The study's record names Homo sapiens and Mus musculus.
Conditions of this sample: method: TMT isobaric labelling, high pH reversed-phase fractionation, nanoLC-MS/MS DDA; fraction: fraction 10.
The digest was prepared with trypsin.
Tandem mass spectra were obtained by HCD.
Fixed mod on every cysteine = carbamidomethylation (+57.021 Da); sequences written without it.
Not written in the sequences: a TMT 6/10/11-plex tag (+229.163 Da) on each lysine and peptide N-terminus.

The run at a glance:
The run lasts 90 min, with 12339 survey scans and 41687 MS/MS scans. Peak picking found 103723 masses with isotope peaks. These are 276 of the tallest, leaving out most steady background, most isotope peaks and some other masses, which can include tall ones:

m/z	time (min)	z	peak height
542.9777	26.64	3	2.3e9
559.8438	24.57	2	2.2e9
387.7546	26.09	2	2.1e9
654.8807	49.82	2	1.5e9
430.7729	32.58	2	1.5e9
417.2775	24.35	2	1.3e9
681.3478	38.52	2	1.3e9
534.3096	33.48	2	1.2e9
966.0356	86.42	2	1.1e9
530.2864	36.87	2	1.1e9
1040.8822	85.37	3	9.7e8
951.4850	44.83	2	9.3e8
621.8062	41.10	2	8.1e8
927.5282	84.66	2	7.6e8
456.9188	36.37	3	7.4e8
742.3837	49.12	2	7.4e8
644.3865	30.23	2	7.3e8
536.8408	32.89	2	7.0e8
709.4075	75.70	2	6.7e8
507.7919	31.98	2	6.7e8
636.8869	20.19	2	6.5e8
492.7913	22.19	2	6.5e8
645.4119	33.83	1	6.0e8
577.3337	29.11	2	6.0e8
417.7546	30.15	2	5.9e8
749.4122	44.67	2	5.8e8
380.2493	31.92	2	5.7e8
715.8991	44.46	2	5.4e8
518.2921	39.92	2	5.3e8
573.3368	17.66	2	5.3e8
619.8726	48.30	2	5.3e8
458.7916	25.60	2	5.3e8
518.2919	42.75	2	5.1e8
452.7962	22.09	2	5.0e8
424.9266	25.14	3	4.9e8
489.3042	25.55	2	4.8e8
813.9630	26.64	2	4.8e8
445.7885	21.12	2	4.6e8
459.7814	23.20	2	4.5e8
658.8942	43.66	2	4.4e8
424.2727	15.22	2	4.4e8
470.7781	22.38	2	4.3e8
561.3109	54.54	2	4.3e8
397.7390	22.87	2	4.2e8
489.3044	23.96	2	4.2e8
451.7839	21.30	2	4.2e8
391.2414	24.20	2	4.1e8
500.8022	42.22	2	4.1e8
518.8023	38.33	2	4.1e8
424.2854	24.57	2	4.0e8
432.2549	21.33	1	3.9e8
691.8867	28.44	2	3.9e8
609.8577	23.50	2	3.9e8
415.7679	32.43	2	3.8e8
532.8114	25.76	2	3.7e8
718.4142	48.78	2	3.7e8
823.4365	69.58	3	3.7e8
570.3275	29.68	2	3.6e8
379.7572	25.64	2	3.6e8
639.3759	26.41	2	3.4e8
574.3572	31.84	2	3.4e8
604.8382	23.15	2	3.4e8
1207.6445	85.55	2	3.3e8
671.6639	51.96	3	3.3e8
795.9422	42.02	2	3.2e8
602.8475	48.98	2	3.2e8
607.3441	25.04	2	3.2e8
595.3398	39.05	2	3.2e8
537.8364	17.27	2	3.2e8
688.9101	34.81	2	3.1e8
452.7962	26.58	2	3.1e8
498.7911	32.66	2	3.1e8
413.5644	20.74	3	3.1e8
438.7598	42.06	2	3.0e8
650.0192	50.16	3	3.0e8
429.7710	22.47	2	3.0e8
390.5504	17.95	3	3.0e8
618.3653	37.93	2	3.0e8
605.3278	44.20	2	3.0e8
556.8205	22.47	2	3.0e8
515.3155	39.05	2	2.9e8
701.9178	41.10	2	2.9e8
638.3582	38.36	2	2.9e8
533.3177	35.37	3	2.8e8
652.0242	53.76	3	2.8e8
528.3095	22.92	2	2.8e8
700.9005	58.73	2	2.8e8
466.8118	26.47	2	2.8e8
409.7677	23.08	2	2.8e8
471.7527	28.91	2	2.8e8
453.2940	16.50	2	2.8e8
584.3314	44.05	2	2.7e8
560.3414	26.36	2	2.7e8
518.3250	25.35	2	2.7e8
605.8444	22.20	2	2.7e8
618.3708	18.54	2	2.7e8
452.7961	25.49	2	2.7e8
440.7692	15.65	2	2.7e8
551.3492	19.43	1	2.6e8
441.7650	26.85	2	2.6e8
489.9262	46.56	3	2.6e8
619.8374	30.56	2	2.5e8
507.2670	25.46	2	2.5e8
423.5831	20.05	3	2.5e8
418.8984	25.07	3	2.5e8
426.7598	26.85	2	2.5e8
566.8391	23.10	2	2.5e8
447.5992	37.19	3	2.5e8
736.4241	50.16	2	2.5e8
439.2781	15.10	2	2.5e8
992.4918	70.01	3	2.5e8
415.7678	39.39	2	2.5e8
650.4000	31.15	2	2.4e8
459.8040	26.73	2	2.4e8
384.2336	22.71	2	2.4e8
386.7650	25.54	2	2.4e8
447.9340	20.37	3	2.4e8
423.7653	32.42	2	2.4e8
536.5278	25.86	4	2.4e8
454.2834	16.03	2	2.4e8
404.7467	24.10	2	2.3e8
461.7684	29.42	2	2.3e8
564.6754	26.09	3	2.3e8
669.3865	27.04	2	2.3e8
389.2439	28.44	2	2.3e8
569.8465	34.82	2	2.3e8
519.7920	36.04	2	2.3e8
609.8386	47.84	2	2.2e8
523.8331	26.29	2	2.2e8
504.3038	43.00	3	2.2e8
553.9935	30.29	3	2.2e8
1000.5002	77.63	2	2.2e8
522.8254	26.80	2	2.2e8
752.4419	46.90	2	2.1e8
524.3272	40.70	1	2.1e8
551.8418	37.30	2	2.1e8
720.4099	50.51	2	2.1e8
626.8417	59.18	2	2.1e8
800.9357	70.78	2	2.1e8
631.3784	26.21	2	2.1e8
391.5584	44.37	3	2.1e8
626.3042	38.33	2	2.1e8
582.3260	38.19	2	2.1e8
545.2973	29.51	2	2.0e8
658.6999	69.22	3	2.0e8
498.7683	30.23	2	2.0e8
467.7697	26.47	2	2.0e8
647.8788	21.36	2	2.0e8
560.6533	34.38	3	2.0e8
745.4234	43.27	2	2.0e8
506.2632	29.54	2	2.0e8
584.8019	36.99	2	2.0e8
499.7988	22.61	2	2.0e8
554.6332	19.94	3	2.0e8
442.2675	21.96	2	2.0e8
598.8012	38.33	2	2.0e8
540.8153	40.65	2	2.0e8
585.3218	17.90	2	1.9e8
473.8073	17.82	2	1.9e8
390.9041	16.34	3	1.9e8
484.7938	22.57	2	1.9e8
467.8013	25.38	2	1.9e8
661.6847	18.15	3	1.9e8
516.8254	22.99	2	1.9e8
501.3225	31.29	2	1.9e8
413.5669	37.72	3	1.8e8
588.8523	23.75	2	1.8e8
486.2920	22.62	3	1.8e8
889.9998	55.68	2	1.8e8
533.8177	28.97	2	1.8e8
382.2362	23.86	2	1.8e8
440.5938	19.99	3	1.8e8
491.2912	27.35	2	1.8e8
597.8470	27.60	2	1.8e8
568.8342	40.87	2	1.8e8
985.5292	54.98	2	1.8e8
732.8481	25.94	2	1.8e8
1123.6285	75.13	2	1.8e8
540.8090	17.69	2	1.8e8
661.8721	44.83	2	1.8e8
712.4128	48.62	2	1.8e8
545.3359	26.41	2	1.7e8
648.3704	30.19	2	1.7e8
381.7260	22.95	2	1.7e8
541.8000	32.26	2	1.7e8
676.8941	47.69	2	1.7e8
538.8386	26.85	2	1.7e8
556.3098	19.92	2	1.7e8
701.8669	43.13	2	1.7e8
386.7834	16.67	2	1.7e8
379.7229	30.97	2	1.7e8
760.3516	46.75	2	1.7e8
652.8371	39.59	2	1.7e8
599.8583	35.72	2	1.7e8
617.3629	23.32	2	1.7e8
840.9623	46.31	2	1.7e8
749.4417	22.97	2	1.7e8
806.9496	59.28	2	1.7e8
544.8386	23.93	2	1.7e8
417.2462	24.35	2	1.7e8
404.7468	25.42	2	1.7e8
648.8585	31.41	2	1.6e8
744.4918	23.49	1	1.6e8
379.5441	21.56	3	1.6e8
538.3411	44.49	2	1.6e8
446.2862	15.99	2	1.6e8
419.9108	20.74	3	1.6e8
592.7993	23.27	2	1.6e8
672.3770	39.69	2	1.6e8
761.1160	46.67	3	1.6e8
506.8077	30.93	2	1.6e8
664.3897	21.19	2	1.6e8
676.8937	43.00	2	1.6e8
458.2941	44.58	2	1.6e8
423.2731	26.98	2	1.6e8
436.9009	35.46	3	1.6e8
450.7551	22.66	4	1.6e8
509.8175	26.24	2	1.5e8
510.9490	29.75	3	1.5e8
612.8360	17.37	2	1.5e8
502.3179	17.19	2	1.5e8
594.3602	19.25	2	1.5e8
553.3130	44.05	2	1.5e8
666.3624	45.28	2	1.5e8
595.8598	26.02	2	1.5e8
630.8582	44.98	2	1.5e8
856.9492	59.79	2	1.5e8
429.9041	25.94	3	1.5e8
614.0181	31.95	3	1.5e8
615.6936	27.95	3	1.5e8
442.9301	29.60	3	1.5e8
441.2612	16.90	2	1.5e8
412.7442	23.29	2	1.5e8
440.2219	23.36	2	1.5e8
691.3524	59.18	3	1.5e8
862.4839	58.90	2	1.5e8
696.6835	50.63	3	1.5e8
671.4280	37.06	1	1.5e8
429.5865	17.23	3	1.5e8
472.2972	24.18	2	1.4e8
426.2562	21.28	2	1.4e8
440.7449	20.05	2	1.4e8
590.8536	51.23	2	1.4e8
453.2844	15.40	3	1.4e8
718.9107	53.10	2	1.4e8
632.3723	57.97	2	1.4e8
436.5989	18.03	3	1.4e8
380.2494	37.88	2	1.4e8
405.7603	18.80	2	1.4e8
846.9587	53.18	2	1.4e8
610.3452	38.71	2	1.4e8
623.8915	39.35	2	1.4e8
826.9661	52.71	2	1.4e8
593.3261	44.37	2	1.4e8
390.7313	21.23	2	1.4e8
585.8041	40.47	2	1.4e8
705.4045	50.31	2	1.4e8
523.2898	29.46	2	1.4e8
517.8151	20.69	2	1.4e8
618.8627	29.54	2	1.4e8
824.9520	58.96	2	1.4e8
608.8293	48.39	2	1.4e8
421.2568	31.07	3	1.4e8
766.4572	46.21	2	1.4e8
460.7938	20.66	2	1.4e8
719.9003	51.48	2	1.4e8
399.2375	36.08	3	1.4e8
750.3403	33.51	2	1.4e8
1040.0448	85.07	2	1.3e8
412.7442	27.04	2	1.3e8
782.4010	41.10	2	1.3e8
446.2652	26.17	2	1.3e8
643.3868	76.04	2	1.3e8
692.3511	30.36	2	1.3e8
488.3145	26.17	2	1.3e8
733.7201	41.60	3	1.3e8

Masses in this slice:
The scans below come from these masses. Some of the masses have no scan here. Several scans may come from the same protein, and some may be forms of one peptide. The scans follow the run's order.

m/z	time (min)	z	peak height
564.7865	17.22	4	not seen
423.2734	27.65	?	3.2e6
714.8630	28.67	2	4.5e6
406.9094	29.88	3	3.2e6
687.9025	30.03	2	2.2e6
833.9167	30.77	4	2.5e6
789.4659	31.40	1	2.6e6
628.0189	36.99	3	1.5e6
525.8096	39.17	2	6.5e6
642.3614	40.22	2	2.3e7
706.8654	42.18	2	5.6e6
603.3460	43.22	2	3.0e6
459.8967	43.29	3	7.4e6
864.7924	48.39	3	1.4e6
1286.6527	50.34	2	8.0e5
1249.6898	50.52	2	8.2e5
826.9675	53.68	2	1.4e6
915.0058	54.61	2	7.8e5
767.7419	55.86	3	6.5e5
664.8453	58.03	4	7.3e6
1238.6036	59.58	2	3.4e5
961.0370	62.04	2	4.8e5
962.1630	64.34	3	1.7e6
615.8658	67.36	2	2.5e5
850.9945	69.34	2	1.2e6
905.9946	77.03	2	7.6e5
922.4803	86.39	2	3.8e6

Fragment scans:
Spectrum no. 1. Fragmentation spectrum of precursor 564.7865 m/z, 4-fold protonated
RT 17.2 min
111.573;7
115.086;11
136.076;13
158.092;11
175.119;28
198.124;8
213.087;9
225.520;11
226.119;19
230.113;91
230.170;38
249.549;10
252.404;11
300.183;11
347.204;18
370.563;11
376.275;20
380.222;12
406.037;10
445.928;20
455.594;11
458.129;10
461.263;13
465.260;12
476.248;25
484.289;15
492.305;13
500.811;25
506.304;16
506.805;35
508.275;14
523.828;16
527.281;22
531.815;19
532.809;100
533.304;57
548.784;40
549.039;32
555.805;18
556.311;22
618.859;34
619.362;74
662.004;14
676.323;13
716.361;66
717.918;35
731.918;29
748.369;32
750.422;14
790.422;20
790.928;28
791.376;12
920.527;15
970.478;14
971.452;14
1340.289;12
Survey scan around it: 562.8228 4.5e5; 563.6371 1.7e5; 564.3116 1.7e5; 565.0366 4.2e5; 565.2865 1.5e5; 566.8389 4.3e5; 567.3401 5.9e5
Marked peaks: none made
Rank 1: unidentified

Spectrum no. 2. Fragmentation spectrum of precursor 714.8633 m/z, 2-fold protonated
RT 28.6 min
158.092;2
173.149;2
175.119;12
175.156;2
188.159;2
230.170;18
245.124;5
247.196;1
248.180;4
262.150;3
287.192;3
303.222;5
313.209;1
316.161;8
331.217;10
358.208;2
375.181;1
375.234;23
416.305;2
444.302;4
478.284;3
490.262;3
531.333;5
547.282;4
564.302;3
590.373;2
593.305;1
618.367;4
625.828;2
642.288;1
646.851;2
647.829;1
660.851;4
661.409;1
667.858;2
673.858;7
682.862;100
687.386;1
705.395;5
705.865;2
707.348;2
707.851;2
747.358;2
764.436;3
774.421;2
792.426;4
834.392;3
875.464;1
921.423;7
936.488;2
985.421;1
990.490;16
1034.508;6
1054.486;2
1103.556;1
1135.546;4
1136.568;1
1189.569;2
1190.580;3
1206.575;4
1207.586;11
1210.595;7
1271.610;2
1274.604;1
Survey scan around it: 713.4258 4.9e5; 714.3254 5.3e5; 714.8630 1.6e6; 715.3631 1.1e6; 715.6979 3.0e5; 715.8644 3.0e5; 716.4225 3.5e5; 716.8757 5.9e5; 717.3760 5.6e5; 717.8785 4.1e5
Marked peaks:
- y(1)-17, 158.092
- y(1), 175.119
- whole tag, 230.170
- y(2)-17, 245.124
- y(2), 262.150
- a(1), 303.222
- b(1), 331.217
- y(3)-17, 358.208
- y(3), 375.234
- a(2), 416.305
- b(2), 444.302
- y(4), 490.262
- b(3), 531.333
- a(4), 590.373
- b(4), 618.367
- prec-64(2+), 682.862
- b(5)-18, 687.386
- b(5), 705.395
- y(7)-64, 747.358
- a(6), 764.436
- b(6)-18, 774.421
- b(6), 792.426
- y(8)-64, 834.392
- b(7)-64, 875.464
- y(9)-64, 921.423
- y(9), 985.421
- b(8)-64, 990.490
- y(10)-64, 1034.508
- b(8), 1054.486
Rank 1: TLSSSSM[Oxidation]DLSR [99%]
From: Kinesin light chain 2 (KLC2, Q9H0B6, Homo sapiens)

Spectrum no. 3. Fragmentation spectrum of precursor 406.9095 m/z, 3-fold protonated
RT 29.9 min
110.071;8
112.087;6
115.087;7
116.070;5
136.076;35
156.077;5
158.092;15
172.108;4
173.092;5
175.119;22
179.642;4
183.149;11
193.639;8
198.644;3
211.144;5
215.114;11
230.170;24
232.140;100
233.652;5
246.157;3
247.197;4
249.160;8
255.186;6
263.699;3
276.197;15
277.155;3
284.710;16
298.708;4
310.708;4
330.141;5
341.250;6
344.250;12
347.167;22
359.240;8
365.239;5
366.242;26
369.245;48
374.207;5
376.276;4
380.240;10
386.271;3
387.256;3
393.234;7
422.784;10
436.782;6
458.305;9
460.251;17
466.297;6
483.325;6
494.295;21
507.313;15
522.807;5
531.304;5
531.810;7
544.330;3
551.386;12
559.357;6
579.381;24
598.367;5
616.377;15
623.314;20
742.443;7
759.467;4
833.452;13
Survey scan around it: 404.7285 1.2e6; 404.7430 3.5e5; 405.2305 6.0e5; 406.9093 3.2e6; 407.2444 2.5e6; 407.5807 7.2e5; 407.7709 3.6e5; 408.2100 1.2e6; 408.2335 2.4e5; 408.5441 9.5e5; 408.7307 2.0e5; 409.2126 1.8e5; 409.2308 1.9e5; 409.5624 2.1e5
Marked peaks:
- immonium R-17, 112.087
- immonium Y, 136.076
- y(1)-17, 158.092
- y(1), 175.119
- PI-28 internal, 183.149
- b(1)(2+), 193.639
- PI internal, 211.144
- y(2)-17, 215.114
- whole tag, 230.170
- y(2), 232.140
- b(2)-17(2+), 233.652
- IY-28 internal, 249.160
- IY internal, 277.155
- b(3)(2+), 298.708
- y(3)-17, 330.141
- y(3), 347.167
- PIY internal, 374.207
- b(4)(2+), 380.240
- b(1), 386.271
- b(5)(2+), 436.782
- y(4), 460.251
- b(2)-17, 466.297
- b(2), 483.325
- b(6)(2+), 494.295
- b(7)(2+), 522.807
- b(3)-17, 579.381
- y(5), 623.314
- b(4)-17, 742.443
- b(4), 759.467
- y(7), 833.452
Rank 1: RPIYIDGR [99%]
From: Microspherule protein 1 (Mcrs1, Q99L90)

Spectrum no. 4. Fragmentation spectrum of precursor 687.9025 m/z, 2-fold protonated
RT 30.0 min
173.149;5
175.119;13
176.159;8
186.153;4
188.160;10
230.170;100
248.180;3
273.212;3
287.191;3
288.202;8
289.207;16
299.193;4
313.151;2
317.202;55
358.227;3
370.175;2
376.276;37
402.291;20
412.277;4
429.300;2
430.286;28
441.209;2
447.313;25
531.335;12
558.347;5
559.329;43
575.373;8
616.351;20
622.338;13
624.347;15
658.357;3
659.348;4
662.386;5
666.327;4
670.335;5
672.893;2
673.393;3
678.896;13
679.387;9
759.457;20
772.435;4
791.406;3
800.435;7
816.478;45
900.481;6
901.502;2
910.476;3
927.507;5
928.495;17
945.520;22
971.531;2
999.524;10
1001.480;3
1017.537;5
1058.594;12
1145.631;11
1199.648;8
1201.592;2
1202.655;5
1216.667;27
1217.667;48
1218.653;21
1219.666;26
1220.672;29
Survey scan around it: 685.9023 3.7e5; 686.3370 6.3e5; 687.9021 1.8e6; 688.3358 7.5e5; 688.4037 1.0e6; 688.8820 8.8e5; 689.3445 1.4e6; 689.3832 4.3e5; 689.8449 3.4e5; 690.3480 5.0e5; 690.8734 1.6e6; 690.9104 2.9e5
Marked peaks:
- whole tag, 230.170
- a(1), 289.207
- PSQ internal, 313.151
- b(1), 317.202
- GPSQ internal, 370.175
- y(1), 376.276
- a(2), 402.291
- b(2)-18, 412.277
- y(2)-18, 429.300
- b(2), 430.286
- y(2), 447.313
- a(3), 531.335
- y(3)-17, 558.347
- b(3), 559.329
- y(3), 575.373
- b(4), 616.351
- prec-18(2+), 678.896
- prec-17(2+), 679.387
- y(5), 759.457
- a(6), 772.435
- b(6), 800.435
- y(6), 816.478
- b(7)-18, 910.476
- y(7)-18, 927.507
- b(7), 928.495
- y(7), 945.520
- a(8), 971.531
- b(8), 999.524
Rank 1: SIEGPSQAK [99%]
From: Filamin-C (Flnc, Q8VHX6)

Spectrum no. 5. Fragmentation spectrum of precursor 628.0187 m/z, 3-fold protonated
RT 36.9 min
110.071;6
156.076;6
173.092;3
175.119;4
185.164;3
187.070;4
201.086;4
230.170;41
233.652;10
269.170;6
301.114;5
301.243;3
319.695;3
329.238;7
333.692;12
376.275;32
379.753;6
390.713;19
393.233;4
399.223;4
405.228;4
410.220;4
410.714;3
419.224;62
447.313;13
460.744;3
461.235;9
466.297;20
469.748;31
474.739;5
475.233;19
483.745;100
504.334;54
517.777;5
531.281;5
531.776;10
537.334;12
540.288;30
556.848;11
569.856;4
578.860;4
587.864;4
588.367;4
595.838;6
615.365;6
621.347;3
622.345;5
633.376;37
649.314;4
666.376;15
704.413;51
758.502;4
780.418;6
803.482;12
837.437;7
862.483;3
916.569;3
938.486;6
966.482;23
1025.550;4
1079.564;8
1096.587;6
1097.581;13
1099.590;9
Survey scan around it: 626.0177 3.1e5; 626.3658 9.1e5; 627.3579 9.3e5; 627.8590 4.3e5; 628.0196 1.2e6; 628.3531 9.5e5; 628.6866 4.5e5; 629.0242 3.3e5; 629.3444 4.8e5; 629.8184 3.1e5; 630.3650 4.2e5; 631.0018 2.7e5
Marked peaks:
- immonium H, 110.071
- AE-28 internal, 173.092
- GE internal, 187.070
- AE internal, 201.086
- whole tag, 230.170
- b(2)(2+), 233.652
- b(3)(2+), 269.170
- ENG internal, 301.114
- a(1), 301.243
- b(1), 329.238
- b(4)(2+), 333.692
- y(1), 376.275
- b(5)(2+), 390.713
- GELV internal, 399.223
- b(6)-18(2+), 410.220
- b(6)-17(2+), 410.714
- b(6)(2+), 419.224
- y(2), 447.313
- b(2), 466.297
- b(7)-18(2+), 474.739
- b(7)-17(2+), 475.233
- b(7)(2+), 483.745
- y(3), 504.334
- b(8)-18(2+), 531.281
- b(8)-17(2+), 531.776
- b(3), 537.334
- b(8)(2+), 540.288
- y(4)-18, 615.365
- prec-17(3+), 622.345
- y(4), 633.376
- b(4), 666.376
- y(5), 704.413
- b(5), 780.418
- y(6), 803.482
- b(6), 837.437
- y(7), 916.569
- a(7), 938.486
- b(7), 966.482
- b(8), 1079.564
Rank 1: VHAENGELVAEGAK [99%]
From: Dihydropyrimidinase-related protein 5 (Dpysl5, Q9EQF6)

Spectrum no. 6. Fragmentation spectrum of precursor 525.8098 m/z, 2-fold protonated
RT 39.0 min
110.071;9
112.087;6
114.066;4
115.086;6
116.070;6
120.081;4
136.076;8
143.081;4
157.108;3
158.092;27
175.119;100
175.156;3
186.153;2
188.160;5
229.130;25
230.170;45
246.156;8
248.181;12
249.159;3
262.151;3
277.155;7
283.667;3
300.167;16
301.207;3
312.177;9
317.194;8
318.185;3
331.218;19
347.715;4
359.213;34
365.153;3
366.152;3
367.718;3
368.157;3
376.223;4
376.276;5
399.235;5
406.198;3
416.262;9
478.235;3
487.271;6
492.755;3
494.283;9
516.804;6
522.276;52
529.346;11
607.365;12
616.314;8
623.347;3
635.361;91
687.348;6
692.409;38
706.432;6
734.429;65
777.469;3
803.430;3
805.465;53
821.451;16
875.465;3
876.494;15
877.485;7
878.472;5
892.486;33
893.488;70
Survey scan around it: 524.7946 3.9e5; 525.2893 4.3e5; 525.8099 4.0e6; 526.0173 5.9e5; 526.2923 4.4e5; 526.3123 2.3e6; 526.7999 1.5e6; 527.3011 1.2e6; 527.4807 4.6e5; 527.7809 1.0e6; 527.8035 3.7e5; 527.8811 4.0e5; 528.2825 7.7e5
Marked peaks:
- immonium R-17, 112.087
- AA-28 internal, 115.086
- immonium Y, 136.076
- AA internal, 143.081
- y(1)-18, 157.108
- y(1)-17, 158.092
- y(1), 175.119
- y(2)-17, 229.130
- whole tag, 230.170
- y(2), 246.156
- YL-28 internal, 249.159
- YL internal, 277.155
- y(3)-17, 300.167
- y(3), 317.194
- a(1), 331.218
- b(1), 359.213
- YLV internal, 376.223
- y(4)-17, 399.235
- y(4), 416.262
- a(2), 494.283
- prec-18(2+), 516.804
- b(2), 522.276
- y(5), 529.346
- a(3), 607.365
- b(3), 635.361
- y(6), 692.409
- a(4), 706.432
- b(4), 734.429
- a(5), 777.469
- b(5), 805.465
Rank 1: EYLVAAR [99%]
From: Dihydroxyacetone phosphate acyltransferase (Gnpat, P98192)

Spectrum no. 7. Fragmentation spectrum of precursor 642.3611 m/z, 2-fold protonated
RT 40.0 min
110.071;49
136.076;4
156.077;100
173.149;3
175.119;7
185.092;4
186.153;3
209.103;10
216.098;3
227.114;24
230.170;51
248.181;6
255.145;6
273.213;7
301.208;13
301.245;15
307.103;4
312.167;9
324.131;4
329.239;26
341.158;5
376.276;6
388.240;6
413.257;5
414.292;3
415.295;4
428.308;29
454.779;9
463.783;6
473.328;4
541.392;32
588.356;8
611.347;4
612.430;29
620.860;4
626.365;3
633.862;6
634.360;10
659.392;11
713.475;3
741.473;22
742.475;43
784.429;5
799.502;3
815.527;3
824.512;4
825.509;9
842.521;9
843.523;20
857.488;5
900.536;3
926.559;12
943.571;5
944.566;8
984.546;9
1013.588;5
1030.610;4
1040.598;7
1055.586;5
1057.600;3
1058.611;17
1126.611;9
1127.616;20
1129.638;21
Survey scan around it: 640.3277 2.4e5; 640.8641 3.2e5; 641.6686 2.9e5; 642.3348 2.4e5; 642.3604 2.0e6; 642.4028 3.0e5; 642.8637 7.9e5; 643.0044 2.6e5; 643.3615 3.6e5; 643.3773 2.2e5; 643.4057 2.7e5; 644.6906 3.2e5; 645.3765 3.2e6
Marked peaks:
- immonium H, 110.071
- y(1), 156.077
- y(2)-18, 209.103
- TN internal, 216.098
- y(2), 227.114
- whole tag, 230.170
- a(1), 301.245
- y(3)-17, 324.131
- b(1), 329.239
- y(3), 341.158
- b(2), 428.308
- b(3), 541.392
- b(4), 612.430
- a(5), 713.475
- b(5), 741.473
- b(6)-18, 824.512
- b(6), 842.521
- b(7), 943.571
Rank 1: VVLAETTNAH [99%]
From: Dihydropyrimidinase-related protein 5 (Dpysl5, Q9EQF6)

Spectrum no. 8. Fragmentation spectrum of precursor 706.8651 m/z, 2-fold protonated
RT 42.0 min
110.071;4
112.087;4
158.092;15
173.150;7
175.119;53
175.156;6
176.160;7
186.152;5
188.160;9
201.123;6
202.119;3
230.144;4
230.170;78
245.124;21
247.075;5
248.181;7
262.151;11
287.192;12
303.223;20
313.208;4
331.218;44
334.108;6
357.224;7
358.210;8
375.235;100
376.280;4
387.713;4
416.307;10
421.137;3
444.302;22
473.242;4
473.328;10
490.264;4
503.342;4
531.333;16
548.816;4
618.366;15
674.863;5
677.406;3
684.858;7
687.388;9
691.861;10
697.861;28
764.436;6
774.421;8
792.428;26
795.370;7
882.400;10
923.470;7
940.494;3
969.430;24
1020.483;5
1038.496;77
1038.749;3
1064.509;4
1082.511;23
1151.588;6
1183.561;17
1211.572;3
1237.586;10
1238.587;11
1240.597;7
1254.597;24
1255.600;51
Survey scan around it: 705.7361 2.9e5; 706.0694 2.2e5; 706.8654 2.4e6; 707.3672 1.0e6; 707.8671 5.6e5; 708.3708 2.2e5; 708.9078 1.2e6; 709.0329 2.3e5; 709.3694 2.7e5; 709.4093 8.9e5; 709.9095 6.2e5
Relative to scan 2, the neutral mass is about 16.00 Da lighter. Shared peaks include scan 2's b(2), b(3), b(4), b(6), y(1), y(2), y(3) and y(4). Shifted by that mass: scan 2's b(8) to 1038.496, y(9) to 969.430.
Marked peaks:
- immonium R-17, 112.087
- y(1)-17, 158.092
- y(1), 175.119
- LS internal, 201.123
- whole tag, 230.170
- y(2)-17, 245.124
- MD internal, 247.075
- y(2), 262.151
- a(1), 303.223
- b(1), 331.218
- SMD internal, 334.108
- y(3)-18, 357.224
- y(3)-17, 358.210
- y(3), 375.235
- a(2), 416.307
- SSMD internal, 421.137
- b(2), 444.302
- y(4), 490.264
- a(3), 503.342
- b(3), 531.333
- b(4), 618.366
- b(5)-18, 687.388
- prec-18(2+), 697.861
- a(6), 764.436
- b(6)-18, 774.421
- b(6), 792.428
- y(7), 795.370
- y(8), 882.400
- b(7), 923.470
- y(9), 969.430
- b(8)-18, 1020.483
- b(8), 1038.496
- y(10)-18, 1064.509
- y(10), 1082.511
- b(9), 1151.588
Rank 1: TLSSSSMDLSR [99%]
From: Kinesin light chain 2 (KLC2, Q9H0B6, Homo sapiens)

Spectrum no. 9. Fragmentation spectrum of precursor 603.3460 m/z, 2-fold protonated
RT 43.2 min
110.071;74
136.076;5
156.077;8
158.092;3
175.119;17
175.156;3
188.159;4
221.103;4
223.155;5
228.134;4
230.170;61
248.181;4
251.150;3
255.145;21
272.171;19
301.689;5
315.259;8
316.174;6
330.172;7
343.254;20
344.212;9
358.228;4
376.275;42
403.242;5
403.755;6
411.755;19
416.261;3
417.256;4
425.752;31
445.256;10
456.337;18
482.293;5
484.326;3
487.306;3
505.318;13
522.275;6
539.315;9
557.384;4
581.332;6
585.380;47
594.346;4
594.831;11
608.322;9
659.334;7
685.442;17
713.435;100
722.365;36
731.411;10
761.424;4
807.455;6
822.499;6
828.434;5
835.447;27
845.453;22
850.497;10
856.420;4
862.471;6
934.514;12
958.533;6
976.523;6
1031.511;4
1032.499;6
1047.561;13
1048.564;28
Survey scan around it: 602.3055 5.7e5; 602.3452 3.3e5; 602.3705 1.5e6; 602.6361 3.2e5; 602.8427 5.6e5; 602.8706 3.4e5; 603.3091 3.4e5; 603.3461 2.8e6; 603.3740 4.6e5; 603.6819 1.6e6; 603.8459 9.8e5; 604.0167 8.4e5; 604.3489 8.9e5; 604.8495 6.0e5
Marked peaks:
- immonium Y, 136.076
- y(1)-17, 158.092
- y(1), 175.119
- whole tag, 230.170
- y(2)-17, 255.145
- y(2), 272.171
- b(1), 344.212
- b(2), 445.256
- y(4), 484.326
- y(5)-17, 581.332
- prec-18(2+), 594.346
- prec-17(2+), 594.831
- b(3), 608.322
- b(4), 722.365
- y(6), 761.424
- a(5), 807.455
- b(5), 835.447
- y(7)-17, 845.453
- y(7), 862.471
- b(6), 934.514
Rank 1: NTYNLVPR [99%]
From: Dihydroxyacetone phosphate acyltransferase (Gnpat, P98192)

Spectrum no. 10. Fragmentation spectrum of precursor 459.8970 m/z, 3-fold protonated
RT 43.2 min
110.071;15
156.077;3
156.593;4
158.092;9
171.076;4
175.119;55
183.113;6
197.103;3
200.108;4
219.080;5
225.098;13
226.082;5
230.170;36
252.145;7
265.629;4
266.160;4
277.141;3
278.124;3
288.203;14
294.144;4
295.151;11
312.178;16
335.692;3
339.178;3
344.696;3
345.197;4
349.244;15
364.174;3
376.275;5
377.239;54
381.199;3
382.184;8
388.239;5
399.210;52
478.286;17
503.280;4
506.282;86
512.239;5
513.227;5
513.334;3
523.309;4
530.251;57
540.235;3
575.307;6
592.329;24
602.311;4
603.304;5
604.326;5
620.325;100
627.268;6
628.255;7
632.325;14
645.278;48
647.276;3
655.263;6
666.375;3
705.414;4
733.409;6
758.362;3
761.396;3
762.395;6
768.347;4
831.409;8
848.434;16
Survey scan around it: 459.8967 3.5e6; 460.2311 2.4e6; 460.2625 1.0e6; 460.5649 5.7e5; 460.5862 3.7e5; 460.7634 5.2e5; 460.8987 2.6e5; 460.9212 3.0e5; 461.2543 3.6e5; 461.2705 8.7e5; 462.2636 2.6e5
Marked peaks:
- immonium H, 110.071
- y(2)(2+), 156.593
- y(1)-17, 158.092
- y(1), 175.119
- SH-28 internal, 197.103
- y(3)(2+), 200.108
- MS internal, 219.080
- SH internal, 225.098
- whole tag, 230.170
- y(4)(2+), 265.629
- y(2)-17, 295.151
- y(2), 312.178
- a(1), 349.244
- b(1), 377.239
- y(3)-18, 381.199
- y(3)-17, 382.184
- y(3), 399.210
- a(2), 478.286
- b(2), 506.282
- y(4)-18, 512.239
- y(4)-17, 513.227
- y(4), 530.251
- a(3), 592.329
- b(3)-18, 602.311
- b(3)-17, 603.304
- b(3), 620.325
- y(5)-18, 627.268
- y(5)-17, 628.255
- y(5), 645.278
- a(4), 705.414
- b(4), 733.409
- y(6), 758.362
- b(5)-17, 831.409
- b(5), 848.434
Rank 1: FENLDMSHR [99%]
From: RNA-binding protein 15 (Rbm15, Q0VBL3)

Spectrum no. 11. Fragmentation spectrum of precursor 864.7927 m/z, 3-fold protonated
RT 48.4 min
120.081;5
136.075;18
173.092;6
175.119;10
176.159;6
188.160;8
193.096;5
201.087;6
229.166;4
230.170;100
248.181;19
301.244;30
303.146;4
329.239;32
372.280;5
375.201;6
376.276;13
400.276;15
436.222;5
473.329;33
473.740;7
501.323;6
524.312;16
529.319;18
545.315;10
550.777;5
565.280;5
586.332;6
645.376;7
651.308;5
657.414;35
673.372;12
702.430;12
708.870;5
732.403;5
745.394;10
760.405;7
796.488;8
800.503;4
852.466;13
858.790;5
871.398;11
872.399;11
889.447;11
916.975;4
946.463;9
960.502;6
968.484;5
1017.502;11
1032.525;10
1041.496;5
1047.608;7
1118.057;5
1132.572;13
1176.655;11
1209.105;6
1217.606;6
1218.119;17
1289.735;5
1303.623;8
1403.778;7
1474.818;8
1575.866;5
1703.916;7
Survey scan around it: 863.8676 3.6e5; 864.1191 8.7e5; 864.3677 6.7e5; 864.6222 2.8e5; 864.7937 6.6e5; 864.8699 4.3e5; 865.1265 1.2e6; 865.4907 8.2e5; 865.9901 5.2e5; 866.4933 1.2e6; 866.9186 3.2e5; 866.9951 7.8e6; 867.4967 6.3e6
Marked peaks:
- immonium Y, 136.075
- AT internal, 173.092
- AE internal, 201.087
- whole tag, 230.170
- a(1), 301.244
- b(1), 329.239
- a(2), 372.280
- y(1), 376.276
- b(2), 400.276
- y(2), 473.329
- a(3), 501.323
- y(7)(2+), 524.312
- b(3), 529.319
- b(4), 586.332
- y(9)(2+), 645.376
- y(4), 657.414
- b(5), 673.372
- a(6), 732.403
- b(6), 760.405
- y(5)-17, 796.488
- y(14)(2+), 852.466
- prec-18(3+), 858.790
- b(7), 889.447
- y(15)(2+), 916.975
- b(8), 946.463
- y(16)(2+), 960.502
- b(17)(2+), 968.484
- b(9), 1017.502
- y(18)(2+), 1032.525
- y(7), 1047.608
- y(20)(2+), 1132.572
- y(8), 1176.655
- y(9), 1289.735
- b(12), 1303.623
- y(10), 1403.778
- y(11), 1474.818
- y(12), 1575.866
- y(14), 1703.916
Rank 1: VAEGSSEGATANIEAYRPSPK [99%]
From: E3 ubiquitin-protein ligase PDZRN3 (Pdzrn3, Q69ZS0)

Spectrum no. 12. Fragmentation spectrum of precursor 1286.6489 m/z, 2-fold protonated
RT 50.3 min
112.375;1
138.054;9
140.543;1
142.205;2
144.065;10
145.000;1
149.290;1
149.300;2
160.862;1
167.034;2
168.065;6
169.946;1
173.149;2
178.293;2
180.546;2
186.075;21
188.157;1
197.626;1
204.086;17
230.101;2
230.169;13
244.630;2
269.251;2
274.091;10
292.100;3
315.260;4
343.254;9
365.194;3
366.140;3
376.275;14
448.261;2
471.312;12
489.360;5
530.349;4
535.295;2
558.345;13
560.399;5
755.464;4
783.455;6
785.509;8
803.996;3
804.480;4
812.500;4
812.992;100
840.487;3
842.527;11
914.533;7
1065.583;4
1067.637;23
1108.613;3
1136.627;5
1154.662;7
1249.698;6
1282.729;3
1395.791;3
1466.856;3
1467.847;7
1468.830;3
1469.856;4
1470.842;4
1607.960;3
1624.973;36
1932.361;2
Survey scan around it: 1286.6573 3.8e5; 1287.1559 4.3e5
Marked peaks:
- ox HexNAc fragment, 138.054
- ox HexNAc fragment, 144.065
- ox HexNAc-2H2O, 168.065
- ox HexNAc-H2O, 186.075
- ox HexNAc, 204.086
- whole tag, 230.169
- ox NeuAc-H2O, 274.091
- ox NeuAc, 292.100
- a(1), 315.260
- b(1), 343.254
- ox HexHexNAc, 366.140
- y(1), 376.275
- b(2), 471.312
- y(2), 489.360
- a(3), 530.349
- b(3), 558.345
- y(3), 560.399
- a(5), 755.464
- b(5), 783.455
- y(5), 785.509
- Y0(2+), 812.992
- b(6), 840.487
- y(6), 842.527
- Y1(2+), 914.533
- b(8), 1065.583
- y(8), 1067.637
- b(9), 1136.627
- y(9), 1154.662
- b(10), 1249.698
- y(10), 1282.729
- Y0, 1624.973
Rank 1: LQS[Glycan:O-HexNAc1Hex1NeuAc2]PQGPQALK [90%]
From: Sulfhydryl oxidase 2 (Qsox2, Q3TMX7)

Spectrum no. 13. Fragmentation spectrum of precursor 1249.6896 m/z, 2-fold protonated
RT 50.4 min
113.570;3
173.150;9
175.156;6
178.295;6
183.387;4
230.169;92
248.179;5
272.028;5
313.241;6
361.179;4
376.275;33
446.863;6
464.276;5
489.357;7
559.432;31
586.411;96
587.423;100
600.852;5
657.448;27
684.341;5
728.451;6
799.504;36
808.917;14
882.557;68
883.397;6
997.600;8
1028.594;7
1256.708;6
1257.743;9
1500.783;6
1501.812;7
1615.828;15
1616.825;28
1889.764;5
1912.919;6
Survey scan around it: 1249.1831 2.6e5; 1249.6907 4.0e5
Marked peaks: none made
Rank 1: no peptide assigned
Part of the spectrum fits: KPDQTLDEDDPGAAPLK (2+), giving y(1) 376.275, y(2) 489.357, y(3) 586.411, y(4) 657.448, b(3) 799.504, y(7) 882.557, b(10) 1615.828

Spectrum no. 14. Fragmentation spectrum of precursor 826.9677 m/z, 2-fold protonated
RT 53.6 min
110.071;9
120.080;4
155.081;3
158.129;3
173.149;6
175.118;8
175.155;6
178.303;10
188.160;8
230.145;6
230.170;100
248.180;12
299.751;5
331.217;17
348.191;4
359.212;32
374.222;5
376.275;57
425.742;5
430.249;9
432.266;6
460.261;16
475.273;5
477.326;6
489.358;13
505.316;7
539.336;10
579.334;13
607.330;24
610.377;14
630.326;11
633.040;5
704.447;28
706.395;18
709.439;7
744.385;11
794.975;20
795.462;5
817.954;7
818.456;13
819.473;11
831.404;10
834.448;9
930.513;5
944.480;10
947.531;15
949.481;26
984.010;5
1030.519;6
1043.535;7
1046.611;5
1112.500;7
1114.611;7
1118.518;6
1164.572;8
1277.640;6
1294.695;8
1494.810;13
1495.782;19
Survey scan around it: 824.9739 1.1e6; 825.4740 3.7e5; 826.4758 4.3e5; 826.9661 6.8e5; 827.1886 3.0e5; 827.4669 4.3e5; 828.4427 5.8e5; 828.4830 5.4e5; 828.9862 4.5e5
Marked peaks:
- immonium F, 120.080
- whole tag, 230.170
- a(1), 331.217
- TFV internal, 348.191
- b(1), 359.212
- y(1), 376.275
- a(2), 432.266
- b(2), 460.261
- y(2), 489.358
- a(3), 579.334
- b(3), 607.330
- y(4), 704.447
- b(4), 706.395
- prec-18(2+), 817.954
- prec-17(2+), 818.456
- y(5), 819.473
- b(5), 834.448
- y(6)-17, 930.513
- y(6), 947.531
- b(6), 949.481
- y(7), 1046.611
- b(8), 1164.572
- b(9), 1277.640
Rank 1: ETFVQDSQLK [99%]
From: G2 and S phase-expressed protein 1 (Gtse1, Q8R080)

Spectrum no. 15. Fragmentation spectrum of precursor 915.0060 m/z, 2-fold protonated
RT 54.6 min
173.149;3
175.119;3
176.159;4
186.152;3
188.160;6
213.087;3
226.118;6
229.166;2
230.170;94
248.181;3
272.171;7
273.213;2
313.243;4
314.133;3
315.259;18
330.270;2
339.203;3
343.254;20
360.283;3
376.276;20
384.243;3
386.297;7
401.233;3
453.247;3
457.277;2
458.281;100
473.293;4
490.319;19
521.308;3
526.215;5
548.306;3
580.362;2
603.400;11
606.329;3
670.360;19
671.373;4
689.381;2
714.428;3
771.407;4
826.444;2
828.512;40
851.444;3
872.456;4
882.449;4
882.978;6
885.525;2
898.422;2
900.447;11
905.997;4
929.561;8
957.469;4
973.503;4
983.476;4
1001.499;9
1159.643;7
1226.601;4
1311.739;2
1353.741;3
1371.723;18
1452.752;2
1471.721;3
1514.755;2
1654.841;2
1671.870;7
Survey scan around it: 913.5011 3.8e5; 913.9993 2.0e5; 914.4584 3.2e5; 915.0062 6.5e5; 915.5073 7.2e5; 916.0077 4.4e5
Marked peaks:
- DP internal, 213.087
- PQ internal, 226.118
- whole tag, 230.170
- PDT internal, 314.133
- a(1), 315.259
- PQL internal, 339.203
- b(1), 343.254
- y(1), 376.276
- PQLN internal, 453.247
- b(2), 458.281
- y(2)-17, 473.293
- y(2), 490.319
- y(3), 603.400
- b(4), 670.360
- y(4)-17, 714.428
- b(5), 771.407
- y(5), 828.512
- a(6), 872.456
- b(6), 900.447
- prec-18(2+), 905.997
- y(6), 929.561
- a(7), 973.503
- b(7), 1001.499
- y(8), 1159.643
- b(9), 1226.601
- y(10), 1371.723
Rank 1: LDPDTETPQLNK [99%]
From: G2 and S phase-expressed protein 1 (Gtse1, Q8R080)

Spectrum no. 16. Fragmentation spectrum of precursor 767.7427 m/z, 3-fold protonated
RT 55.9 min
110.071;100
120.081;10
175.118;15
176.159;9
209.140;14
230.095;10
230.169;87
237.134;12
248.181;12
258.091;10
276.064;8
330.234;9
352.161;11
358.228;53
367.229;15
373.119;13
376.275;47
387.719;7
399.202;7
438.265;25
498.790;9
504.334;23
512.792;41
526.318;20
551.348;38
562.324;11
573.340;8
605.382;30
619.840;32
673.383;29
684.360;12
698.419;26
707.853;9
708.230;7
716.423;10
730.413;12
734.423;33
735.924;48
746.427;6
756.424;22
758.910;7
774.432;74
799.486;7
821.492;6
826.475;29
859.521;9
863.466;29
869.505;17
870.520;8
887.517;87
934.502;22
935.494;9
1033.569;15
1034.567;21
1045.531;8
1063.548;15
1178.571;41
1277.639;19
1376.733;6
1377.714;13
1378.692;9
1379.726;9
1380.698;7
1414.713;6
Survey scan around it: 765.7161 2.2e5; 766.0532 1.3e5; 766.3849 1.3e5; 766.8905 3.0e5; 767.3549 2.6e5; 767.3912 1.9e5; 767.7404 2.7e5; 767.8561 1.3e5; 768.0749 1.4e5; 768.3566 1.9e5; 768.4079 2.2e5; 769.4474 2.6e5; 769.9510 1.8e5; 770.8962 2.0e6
Marked peaks:
- immonium H, 110.071
- immonium F, 120.081
- HV-28 internal, 209.140
- whole tag, 230.169
- HV internal, 237.134
- a(1), 330.234
- HVD internal, 352.161
- b(1), 358.228
- y(1), 376.275
- y(2), 504.334
- b(7)(2+), 512.792
- b(3), 526.318
- b(8)(2+), 562.324
- y(3), 605.382
- b(9)(2+), 619.840
- b(4), 673.383
- b(10)(2+), 684.360
- y(10)(2+), 707.853
- y(4), 734.423
- b(5)-18, 756.424
- b(5), 774.432
- a(6), 859.521
- y(5), 863.466
- b(6)-18, 869.505
- b(6), 887.517
- y(6), 934.502
- y(7)-18, 1045.531
- y(7), 1063.548
- y(8), 1178.571
- y(9), 1277.639
Rank 1: QPAFTIHVDEAEETQK [99%]
From: Cyclin-A2 (Ccna2, P51943)

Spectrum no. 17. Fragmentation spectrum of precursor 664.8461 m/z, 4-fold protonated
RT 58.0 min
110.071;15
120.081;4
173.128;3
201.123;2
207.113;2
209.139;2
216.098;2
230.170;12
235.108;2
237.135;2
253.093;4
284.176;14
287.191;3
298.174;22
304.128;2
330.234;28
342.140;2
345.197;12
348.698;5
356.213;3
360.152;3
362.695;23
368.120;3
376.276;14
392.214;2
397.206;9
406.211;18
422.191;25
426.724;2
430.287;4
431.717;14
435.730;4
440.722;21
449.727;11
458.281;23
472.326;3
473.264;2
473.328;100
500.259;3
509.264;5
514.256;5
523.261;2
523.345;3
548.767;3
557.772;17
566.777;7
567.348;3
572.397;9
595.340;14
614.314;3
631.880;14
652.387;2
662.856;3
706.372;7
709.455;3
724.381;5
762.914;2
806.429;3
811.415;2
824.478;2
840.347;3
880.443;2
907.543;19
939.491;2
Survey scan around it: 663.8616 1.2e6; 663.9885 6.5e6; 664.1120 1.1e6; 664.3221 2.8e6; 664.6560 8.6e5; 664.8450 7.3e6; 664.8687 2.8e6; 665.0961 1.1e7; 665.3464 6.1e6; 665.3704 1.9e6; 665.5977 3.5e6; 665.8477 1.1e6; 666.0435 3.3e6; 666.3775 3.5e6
Marked peaks:
- immonium H, 110.071
- immonium F, 120.081
- SL-28 internal, 173.128
- SL internal, 201.123
- SF-28 internal, 207.113
- HV-28 internal, 209.139
- SQ internal, 216.098
- whole tag, 230.170
- SF internal, 235.108
- HV internal, 237.135
- DH internal, 253.093
- b(3)(2+), 298.174
- b(1), 345.197
- SGSQ internal, 360.152
- b(4)(2+), 362.695
- DDH internal, 368.120
- y(1), 376.276
- b(5)-18(2+), 397.206
- b(5)(2+), 406.211
- a(2), 430.287
- b(6)-18(2+), 440.722
- b(6)(2+), 449.727
- b(2), 458.281
- y(2), 473.328
- b(7)-18(2+), 514.256
- b(7)(2+), 523.261
- b(8)-18(2+), 557.772
- b(8)(2+), 566.777
- a(3), 567.348
- y(3), 572.397
- b(3), 595.340
- b(9)-18(2+), 614.314
- y(10)(2+), 662.856
- y(11)(2+), 706.372
- y(4), 709.455
- b(4), 724.381
- y(12)(2+), 762.914
- y(13)(2+), 806.429
- b(5), 811.415
- y(5), 824.478
- b(6)-18, 880.443
Rank 1: DLHESSFSLSGSQIDDHVPK [99%]
From: Dihydropyrimidinase-related protein 5 (Dpysl5, Q9EQF6)

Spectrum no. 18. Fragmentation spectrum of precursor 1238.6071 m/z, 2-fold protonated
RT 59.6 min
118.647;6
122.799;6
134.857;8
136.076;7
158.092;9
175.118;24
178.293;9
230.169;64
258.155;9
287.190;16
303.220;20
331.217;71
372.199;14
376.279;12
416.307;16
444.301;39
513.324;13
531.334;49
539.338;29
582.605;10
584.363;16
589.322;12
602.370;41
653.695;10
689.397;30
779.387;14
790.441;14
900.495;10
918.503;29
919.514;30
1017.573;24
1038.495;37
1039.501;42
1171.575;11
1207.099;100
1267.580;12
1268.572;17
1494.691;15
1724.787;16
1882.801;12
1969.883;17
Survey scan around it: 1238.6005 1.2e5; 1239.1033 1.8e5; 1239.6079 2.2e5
Marked peaks:
- immonium Y, 136.076
- y(1)-17, 158.092
- y(1), 175.118
- whole tag, 230.169
- y(2)-64, 258.155
- a(1), 303.220
- b(1), 331.217
- y(3)-64, 372.199
- a(2), 416.307
- b(2), 444.301
- b(3)-18, 513.324
- b(3), 531.334
- b(4)-18, 584.363
- b(4), 602.370
- b(5), 689.397
- b(6), 790.441
- b(7)-18, 900.495
- b(7), 918.503
- b(7) 13C, 919.514
- b(8), 1017.573
- y(8)-64, 1038.495
- y(8)-64 13C, 1039.501
- y(13)-64, 1494.691
Rank 1: TISASTQVQGGDFNLYENM[Oxidation]R [90%]
From: Dihydropyrimidinase-related protein 5 (Dpysl5, Q9EQF6)

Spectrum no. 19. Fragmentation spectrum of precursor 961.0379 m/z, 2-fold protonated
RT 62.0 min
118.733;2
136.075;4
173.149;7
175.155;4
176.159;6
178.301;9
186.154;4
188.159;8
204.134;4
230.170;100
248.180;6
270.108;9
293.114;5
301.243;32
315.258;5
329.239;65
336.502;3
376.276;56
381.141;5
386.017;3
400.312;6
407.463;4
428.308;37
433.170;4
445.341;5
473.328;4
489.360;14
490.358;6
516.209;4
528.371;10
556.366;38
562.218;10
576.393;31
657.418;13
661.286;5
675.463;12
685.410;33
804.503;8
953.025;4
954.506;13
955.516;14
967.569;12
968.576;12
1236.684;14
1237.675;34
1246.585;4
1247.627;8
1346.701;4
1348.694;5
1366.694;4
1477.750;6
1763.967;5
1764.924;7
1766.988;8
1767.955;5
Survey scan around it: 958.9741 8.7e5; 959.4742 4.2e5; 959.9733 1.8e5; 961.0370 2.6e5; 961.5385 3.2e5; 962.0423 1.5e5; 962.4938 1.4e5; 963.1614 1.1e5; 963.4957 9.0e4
Marked peaks:
- immonium Y, 136.075
- whole tag, 230.170
- PGD internal, 270.108
- YE internal, 293.114
- a(1), 301.243
- b(1), 329.239
- y(1), 376.276
- a(2), 400.312
- b(2), 428.308
- PGDY internal, 433.170
- y(2), 489.360
- a(3), 528.371
- b(3), 556.366
- PGDYE internal, 562.218
- y(3), 576.393
- a(4), 657.418
- PGDYEV internal, 661.286
- y(4), 675.463
- b(4), 685.410
- y(5), 804.503
- b(7), 954.506
- b(7) 13C, 955.516
- y(6), 967.569
- y(6) 13C, 968.576
- y(10)-17, 1348.694
Rank 1: VVQEPGDYEVSIK [99%]
From: Filamin-C (Flnc, Q8VHX6)

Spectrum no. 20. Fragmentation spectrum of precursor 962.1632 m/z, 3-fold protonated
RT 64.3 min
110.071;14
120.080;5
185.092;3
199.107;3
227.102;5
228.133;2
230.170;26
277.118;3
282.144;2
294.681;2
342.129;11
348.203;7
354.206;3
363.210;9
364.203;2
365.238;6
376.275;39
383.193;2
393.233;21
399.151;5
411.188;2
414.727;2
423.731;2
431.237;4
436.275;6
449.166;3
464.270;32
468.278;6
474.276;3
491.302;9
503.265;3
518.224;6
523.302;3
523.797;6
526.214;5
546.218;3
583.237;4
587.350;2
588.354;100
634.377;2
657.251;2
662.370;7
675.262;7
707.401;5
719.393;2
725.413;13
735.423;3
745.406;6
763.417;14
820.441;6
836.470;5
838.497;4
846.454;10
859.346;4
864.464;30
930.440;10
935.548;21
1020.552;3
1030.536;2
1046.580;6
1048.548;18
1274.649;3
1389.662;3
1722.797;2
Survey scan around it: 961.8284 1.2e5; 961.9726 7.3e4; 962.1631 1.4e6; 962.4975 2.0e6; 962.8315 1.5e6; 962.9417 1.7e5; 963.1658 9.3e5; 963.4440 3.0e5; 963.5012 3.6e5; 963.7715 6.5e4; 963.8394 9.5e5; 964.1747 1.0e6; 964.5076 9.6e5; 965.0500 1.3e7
Marked peaks:
- immonium H, 110.071
- immonium F, 120.080
- PS internal, 185.092
- PT internal, 199.107
- PE internal, 227.102
- VQ internal, 228.133
- whole tag, 230.170
- FE internal, 277.118
- PSP internal, 282.144
- y(3)(2+), 294.681
- PED internal, 342.129
- PLH internal, 348.203
- y(4)-18(2+), 354.206
- y(4)(2+), 363.210
- a(1), 365.238
- y(1), 376.275
- TPSP internal, 383.193
- b(1), 393.233
- PEDG internal, 399.151
- PSPE internal, 411.188
- a(2), 436.275
- EDGF internal, 449.166
- b(2), 464.270
- y(6)(2+), 468.278
- y(2)-17, 474.276
- y(2), 491.302
- y(7)-18(2+), 523.302
- y(7)-17(2+), 523.797
- PSPED internal, 526.214
- PEDGF internal, 546.218
- PSPEDG internal, 583.237
- y(3), 588.354
- a(4), 634.377
- b(4), 662.370
- PEDGFE internal, 675.262
- y(4)-18, 707.401
- y(4), 725.413
- a(5), 735.423
- b(5)-18, 745.406
- b(5), 763.417
- a(6), 836.470
- y(5), 838.497
- b(6)-18, 846.454
- b(6), 864.464
- y(6), 935.548
- a(8), 1020.552
- b(8)-18, 1030.536
- y(7)-17, 1046.580
- b(8), 1048.548
- b(10), 1274.649
- b(11), 1389.662
- b(14), 1722.797
Rank 1: YAPTTTPSPEDGFEVQPLHPDK [99%]
From: Sodium- and chloride-dependent glycine transporter 1 (Slc6a9, P28571)

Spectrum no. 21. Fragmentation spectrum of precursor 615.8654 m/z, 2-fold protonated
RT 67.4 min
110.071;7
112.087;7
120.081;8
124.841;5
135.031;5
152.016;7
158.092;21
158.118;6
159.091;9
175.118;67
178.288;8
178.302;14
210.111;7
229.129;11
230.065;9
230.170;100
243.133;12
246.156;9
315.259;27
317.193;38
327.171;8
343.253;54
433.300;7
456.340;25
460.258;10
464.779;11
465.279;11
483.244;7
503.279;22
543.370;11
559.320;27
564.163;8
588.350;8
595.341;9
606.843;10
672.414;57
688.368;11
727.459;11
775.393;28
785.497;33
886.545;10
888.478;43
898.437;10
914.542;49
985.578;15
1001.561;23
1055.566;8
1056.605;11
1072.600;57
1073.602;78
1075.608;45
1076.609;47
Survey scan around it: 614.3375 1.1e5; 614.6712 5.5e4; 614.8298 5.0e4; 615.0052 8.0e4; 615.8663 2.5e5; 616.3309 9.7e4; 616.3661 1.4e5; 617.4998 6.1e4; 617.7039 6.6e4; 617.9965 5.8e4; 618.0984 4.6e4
Marked peaks:
- immonium R-17, 112.087
- y(1)-17, 158.092
- y(1), 175.118
- y(2)-17, 229.129
- whole tag, 230.170
- EL internal, 243.133
- y(2), 246.156
- a(1), 315.259
- y(3), 317.193
- b(1), 343.253
- b(2), 456.340
- b(3), 543.370
- y(5), 559.320
- b(4), 672.414
- y(6), 688.368
- y(7), 775.393
- b(5), 785.497
- a(6), 886.545
- y(8), 888.478
- b(6), 914.542
- b(7), 985.578
- b(8), 1056.605
Rank 1: LISELEAAR [99%]
From: Protein FAM98A (Fam98a, Q3TJZ6)

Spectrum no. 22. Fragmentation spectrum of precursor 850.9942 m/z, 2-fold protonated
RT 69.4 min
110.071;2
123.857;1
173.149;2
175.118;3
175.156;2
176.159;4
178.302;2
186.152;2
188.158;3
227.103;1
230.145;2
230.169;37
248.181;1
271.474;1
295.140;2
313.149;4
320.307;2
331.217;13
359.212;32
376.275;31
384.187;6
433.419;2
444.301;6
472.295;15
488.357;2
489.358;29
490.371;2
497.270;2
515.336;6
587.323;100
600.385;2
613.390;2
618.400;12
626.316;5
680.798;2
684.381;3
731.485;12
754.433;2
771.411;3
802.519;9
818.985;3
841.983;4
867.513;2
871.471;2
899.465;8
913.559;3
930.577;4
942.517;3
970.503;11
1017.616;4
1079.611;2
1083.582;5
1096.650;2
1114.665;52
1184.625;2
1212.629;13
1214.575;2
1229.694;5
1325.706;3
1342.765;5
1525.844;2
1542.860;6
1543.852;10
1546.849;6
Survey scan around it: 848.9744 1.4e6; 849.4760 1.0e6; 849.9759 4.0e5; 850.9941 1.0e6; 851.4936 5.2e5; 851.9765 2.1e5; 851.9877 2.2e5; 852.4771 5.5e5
Marked peaks:
- whole tag, 230.169
- PSQ-18 internal, 295.140
- PSQ internal, 313.149
- a(1), 331.217
- b(1), 359.212
- y(1), 376.275
- PSQA internal, 384.187
- a(2), 444.301
- b(2), 472.295
- y(2), 489.358
- PSQAL internal, 497.270
- b(3), 587.323
- y(3)-18, 600.385
- y(3), 618.400
- PSQALE internal, 626.316
- b(4), 684.381
- y(4), 731.485
- b(5), 771.411
- y(5), 802.519
- prec-18(2+), 841.983
- a(6), 871.471
- b(6), 899.465
- y(6)-17, 913.559
- y(6), 930.577
- b(7), 970.503
- y(7), 1017.616
- b(8), 1083.582
- y(8)-18, 1096.650
- y(8), 1114.665
- a(9), 1184.625
- b(9), 1212.629
- y(9), 1229.694
- b(10), 1325.706
- y(10), 1342.765
Rank 1: ELDPSQALEIK [99%]
From: E3 ubiquitin-protein ligase PDZRN3 (Pdzrn3, Q69ZS0)

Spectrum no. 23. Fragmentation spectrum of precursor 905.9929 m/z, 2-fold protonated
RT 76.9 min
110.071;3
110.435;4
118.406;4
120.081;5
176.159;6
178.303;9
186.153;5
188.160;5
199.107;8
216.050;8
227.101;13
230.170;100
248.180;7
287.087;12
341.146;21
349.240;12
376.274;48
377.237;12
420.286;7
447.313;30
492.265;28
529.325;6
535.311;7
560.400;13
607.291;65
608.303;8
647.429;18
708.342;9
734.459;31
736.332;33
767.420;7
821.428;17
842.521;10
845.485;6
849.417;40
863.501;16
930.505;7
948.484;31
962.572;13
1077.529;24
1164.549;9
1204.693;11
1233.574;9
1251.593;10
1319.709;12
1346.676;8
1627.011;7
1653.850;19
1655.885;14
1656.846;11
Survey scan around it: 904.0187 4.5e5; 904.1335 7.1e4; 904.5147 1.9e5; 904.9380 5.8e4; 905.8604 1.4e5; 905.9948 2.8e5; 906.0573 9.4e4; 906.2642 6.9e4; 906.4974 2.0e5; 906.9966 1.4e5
Marked peaks:
- immonium F, 120.081
- whole tag, 230.170
- a(1), 349.240
- y(1), 376.274
- b(1), 377.237
- y(2), 447.313
- b(2), 492.265
- y(8)-18(2+), 529.325
- y(3), 560.400
- b(3), 607.291
- y(4), 647.429
- a(4), 708.342
- y(5), 734.459
- b(4), 736.332
- y(6)-18, 845.485
- b(5), 849.417
- y(6), 863.501
- b(6), 948.484
- y(7), 962.572
- b(7), 1077.529
- b(8), 1164.549
- y(9), 1204.693
- b(9)-18, 1233.574
- b(9), 1251.593
- y(10), 1319.709
- b(10)-18, 1346.676
Rank 1: FDDELVESSLAK [99%]
From: Microspherule protein 1 (Mcrs1, Q99L90)

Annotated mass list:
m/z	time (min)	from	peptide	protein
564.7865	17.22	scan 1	not assigned	-
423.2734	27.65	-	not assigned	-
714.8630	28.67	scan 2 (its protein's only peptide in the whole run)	TLSSSSM[Oxidation]DLSR	KLC2 (rests on one peptide)
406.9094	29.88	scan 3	RPIYIDGR	Mcrs1
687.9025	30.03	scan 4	SIEGPSQAK	Flnc
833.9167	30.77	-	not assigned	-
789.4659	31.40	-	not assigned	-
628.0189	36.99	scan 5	VHAENGELVAEGAK	Dpysl5
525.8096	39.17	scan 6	EYLVAAR	Gnpat
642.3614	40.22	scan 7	VVLAETTNAH	Dpysl5
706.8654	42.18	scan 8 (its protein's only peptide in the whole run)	TLSSSSMDLSR	KLC2 (rests on one peptide)
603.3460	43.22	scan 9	NTYNLVPR	Gnpat
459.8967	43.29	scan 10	FENLDMSHR	Rbm15
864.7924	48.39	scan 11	VAEGSSEGATANIEAYRPSPK	Pdzrn3
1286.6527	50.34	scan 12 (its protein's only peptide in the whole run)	LQS[Glycan:O-HexNAc1Hex1NeuAc2]PQGPQALK	Qsox2 (rests on one peptide)
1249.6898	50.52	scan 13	not assigned	-
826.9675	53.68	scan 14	ETFVQDSQLK	Gtse1
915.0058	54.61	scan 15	LDPDTETPQLNK	Gtse1
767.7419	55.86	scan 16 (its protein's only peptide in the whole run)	QPAFTIHVDEAEETQK	Ccna2 (rests on one peptide)
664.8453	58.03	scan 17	DLHESSFSLSGSQIDDHVPK	Dpysl5
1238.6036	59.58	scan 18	TISASTQVQGGDFNLYENM[Oxidation]R	Dpysl5
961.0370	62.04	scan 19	VVQEPGDYEVSIK	Flnc
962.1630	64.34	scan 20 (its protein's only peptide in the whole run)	YAPTTTPSPEDGFEVQPLHPDK	Slc6a9 (rests on one peptide)
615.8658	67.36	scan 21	LISELEAAR	Fam98a
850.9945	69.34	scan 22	ELDPSQALEIK	Pdzrn3
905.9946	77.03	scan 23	FDDELVESSLAK	Mcrs1
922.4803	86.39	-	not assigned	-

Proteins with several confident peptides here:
- Scans 3 and 23: 2 peptides of Microspherule protein 1 (Mcrs1, Q99L90). These scans cover residues 57-68 and 410-417 of its 462 residues.
- Scans 4 and 19: 2 peptides of Filamin-C (Flnc, Q8VHX6). These scans cover residues 608-616 and 2375-2387 of its 2726 residues.
- Scans 5, 7, 17 and 18: 4 peptides of Dihydropyrimidinase-related protein 5 (Dpysl5, Q9EQF6). These scans cover residues 190-203, 266-275, 412-431 and 527-546 of its 564 residues.
- Scans 6 and 9: 2 peptides of Dihydroxyacetone phosphate acyltransferase (Gnpat, P98192). These scans cover residues 344-351 and 597-603 of its 678 residues.
- Scans 11 and 22: 2 peptides of E3 ubiquitin-protein ligase PDZRN3 (Pdzrn3, Q69ZS0). These scans cover residues 783-803 and 825-835 of its 1063 residues.
- Scans 14 and 15: 2 peptides of G2 and S phase-expressed protein 1 (Gtse1, Q8R080). These scans cover residues 117-126 and 414-425 of its 741 residues.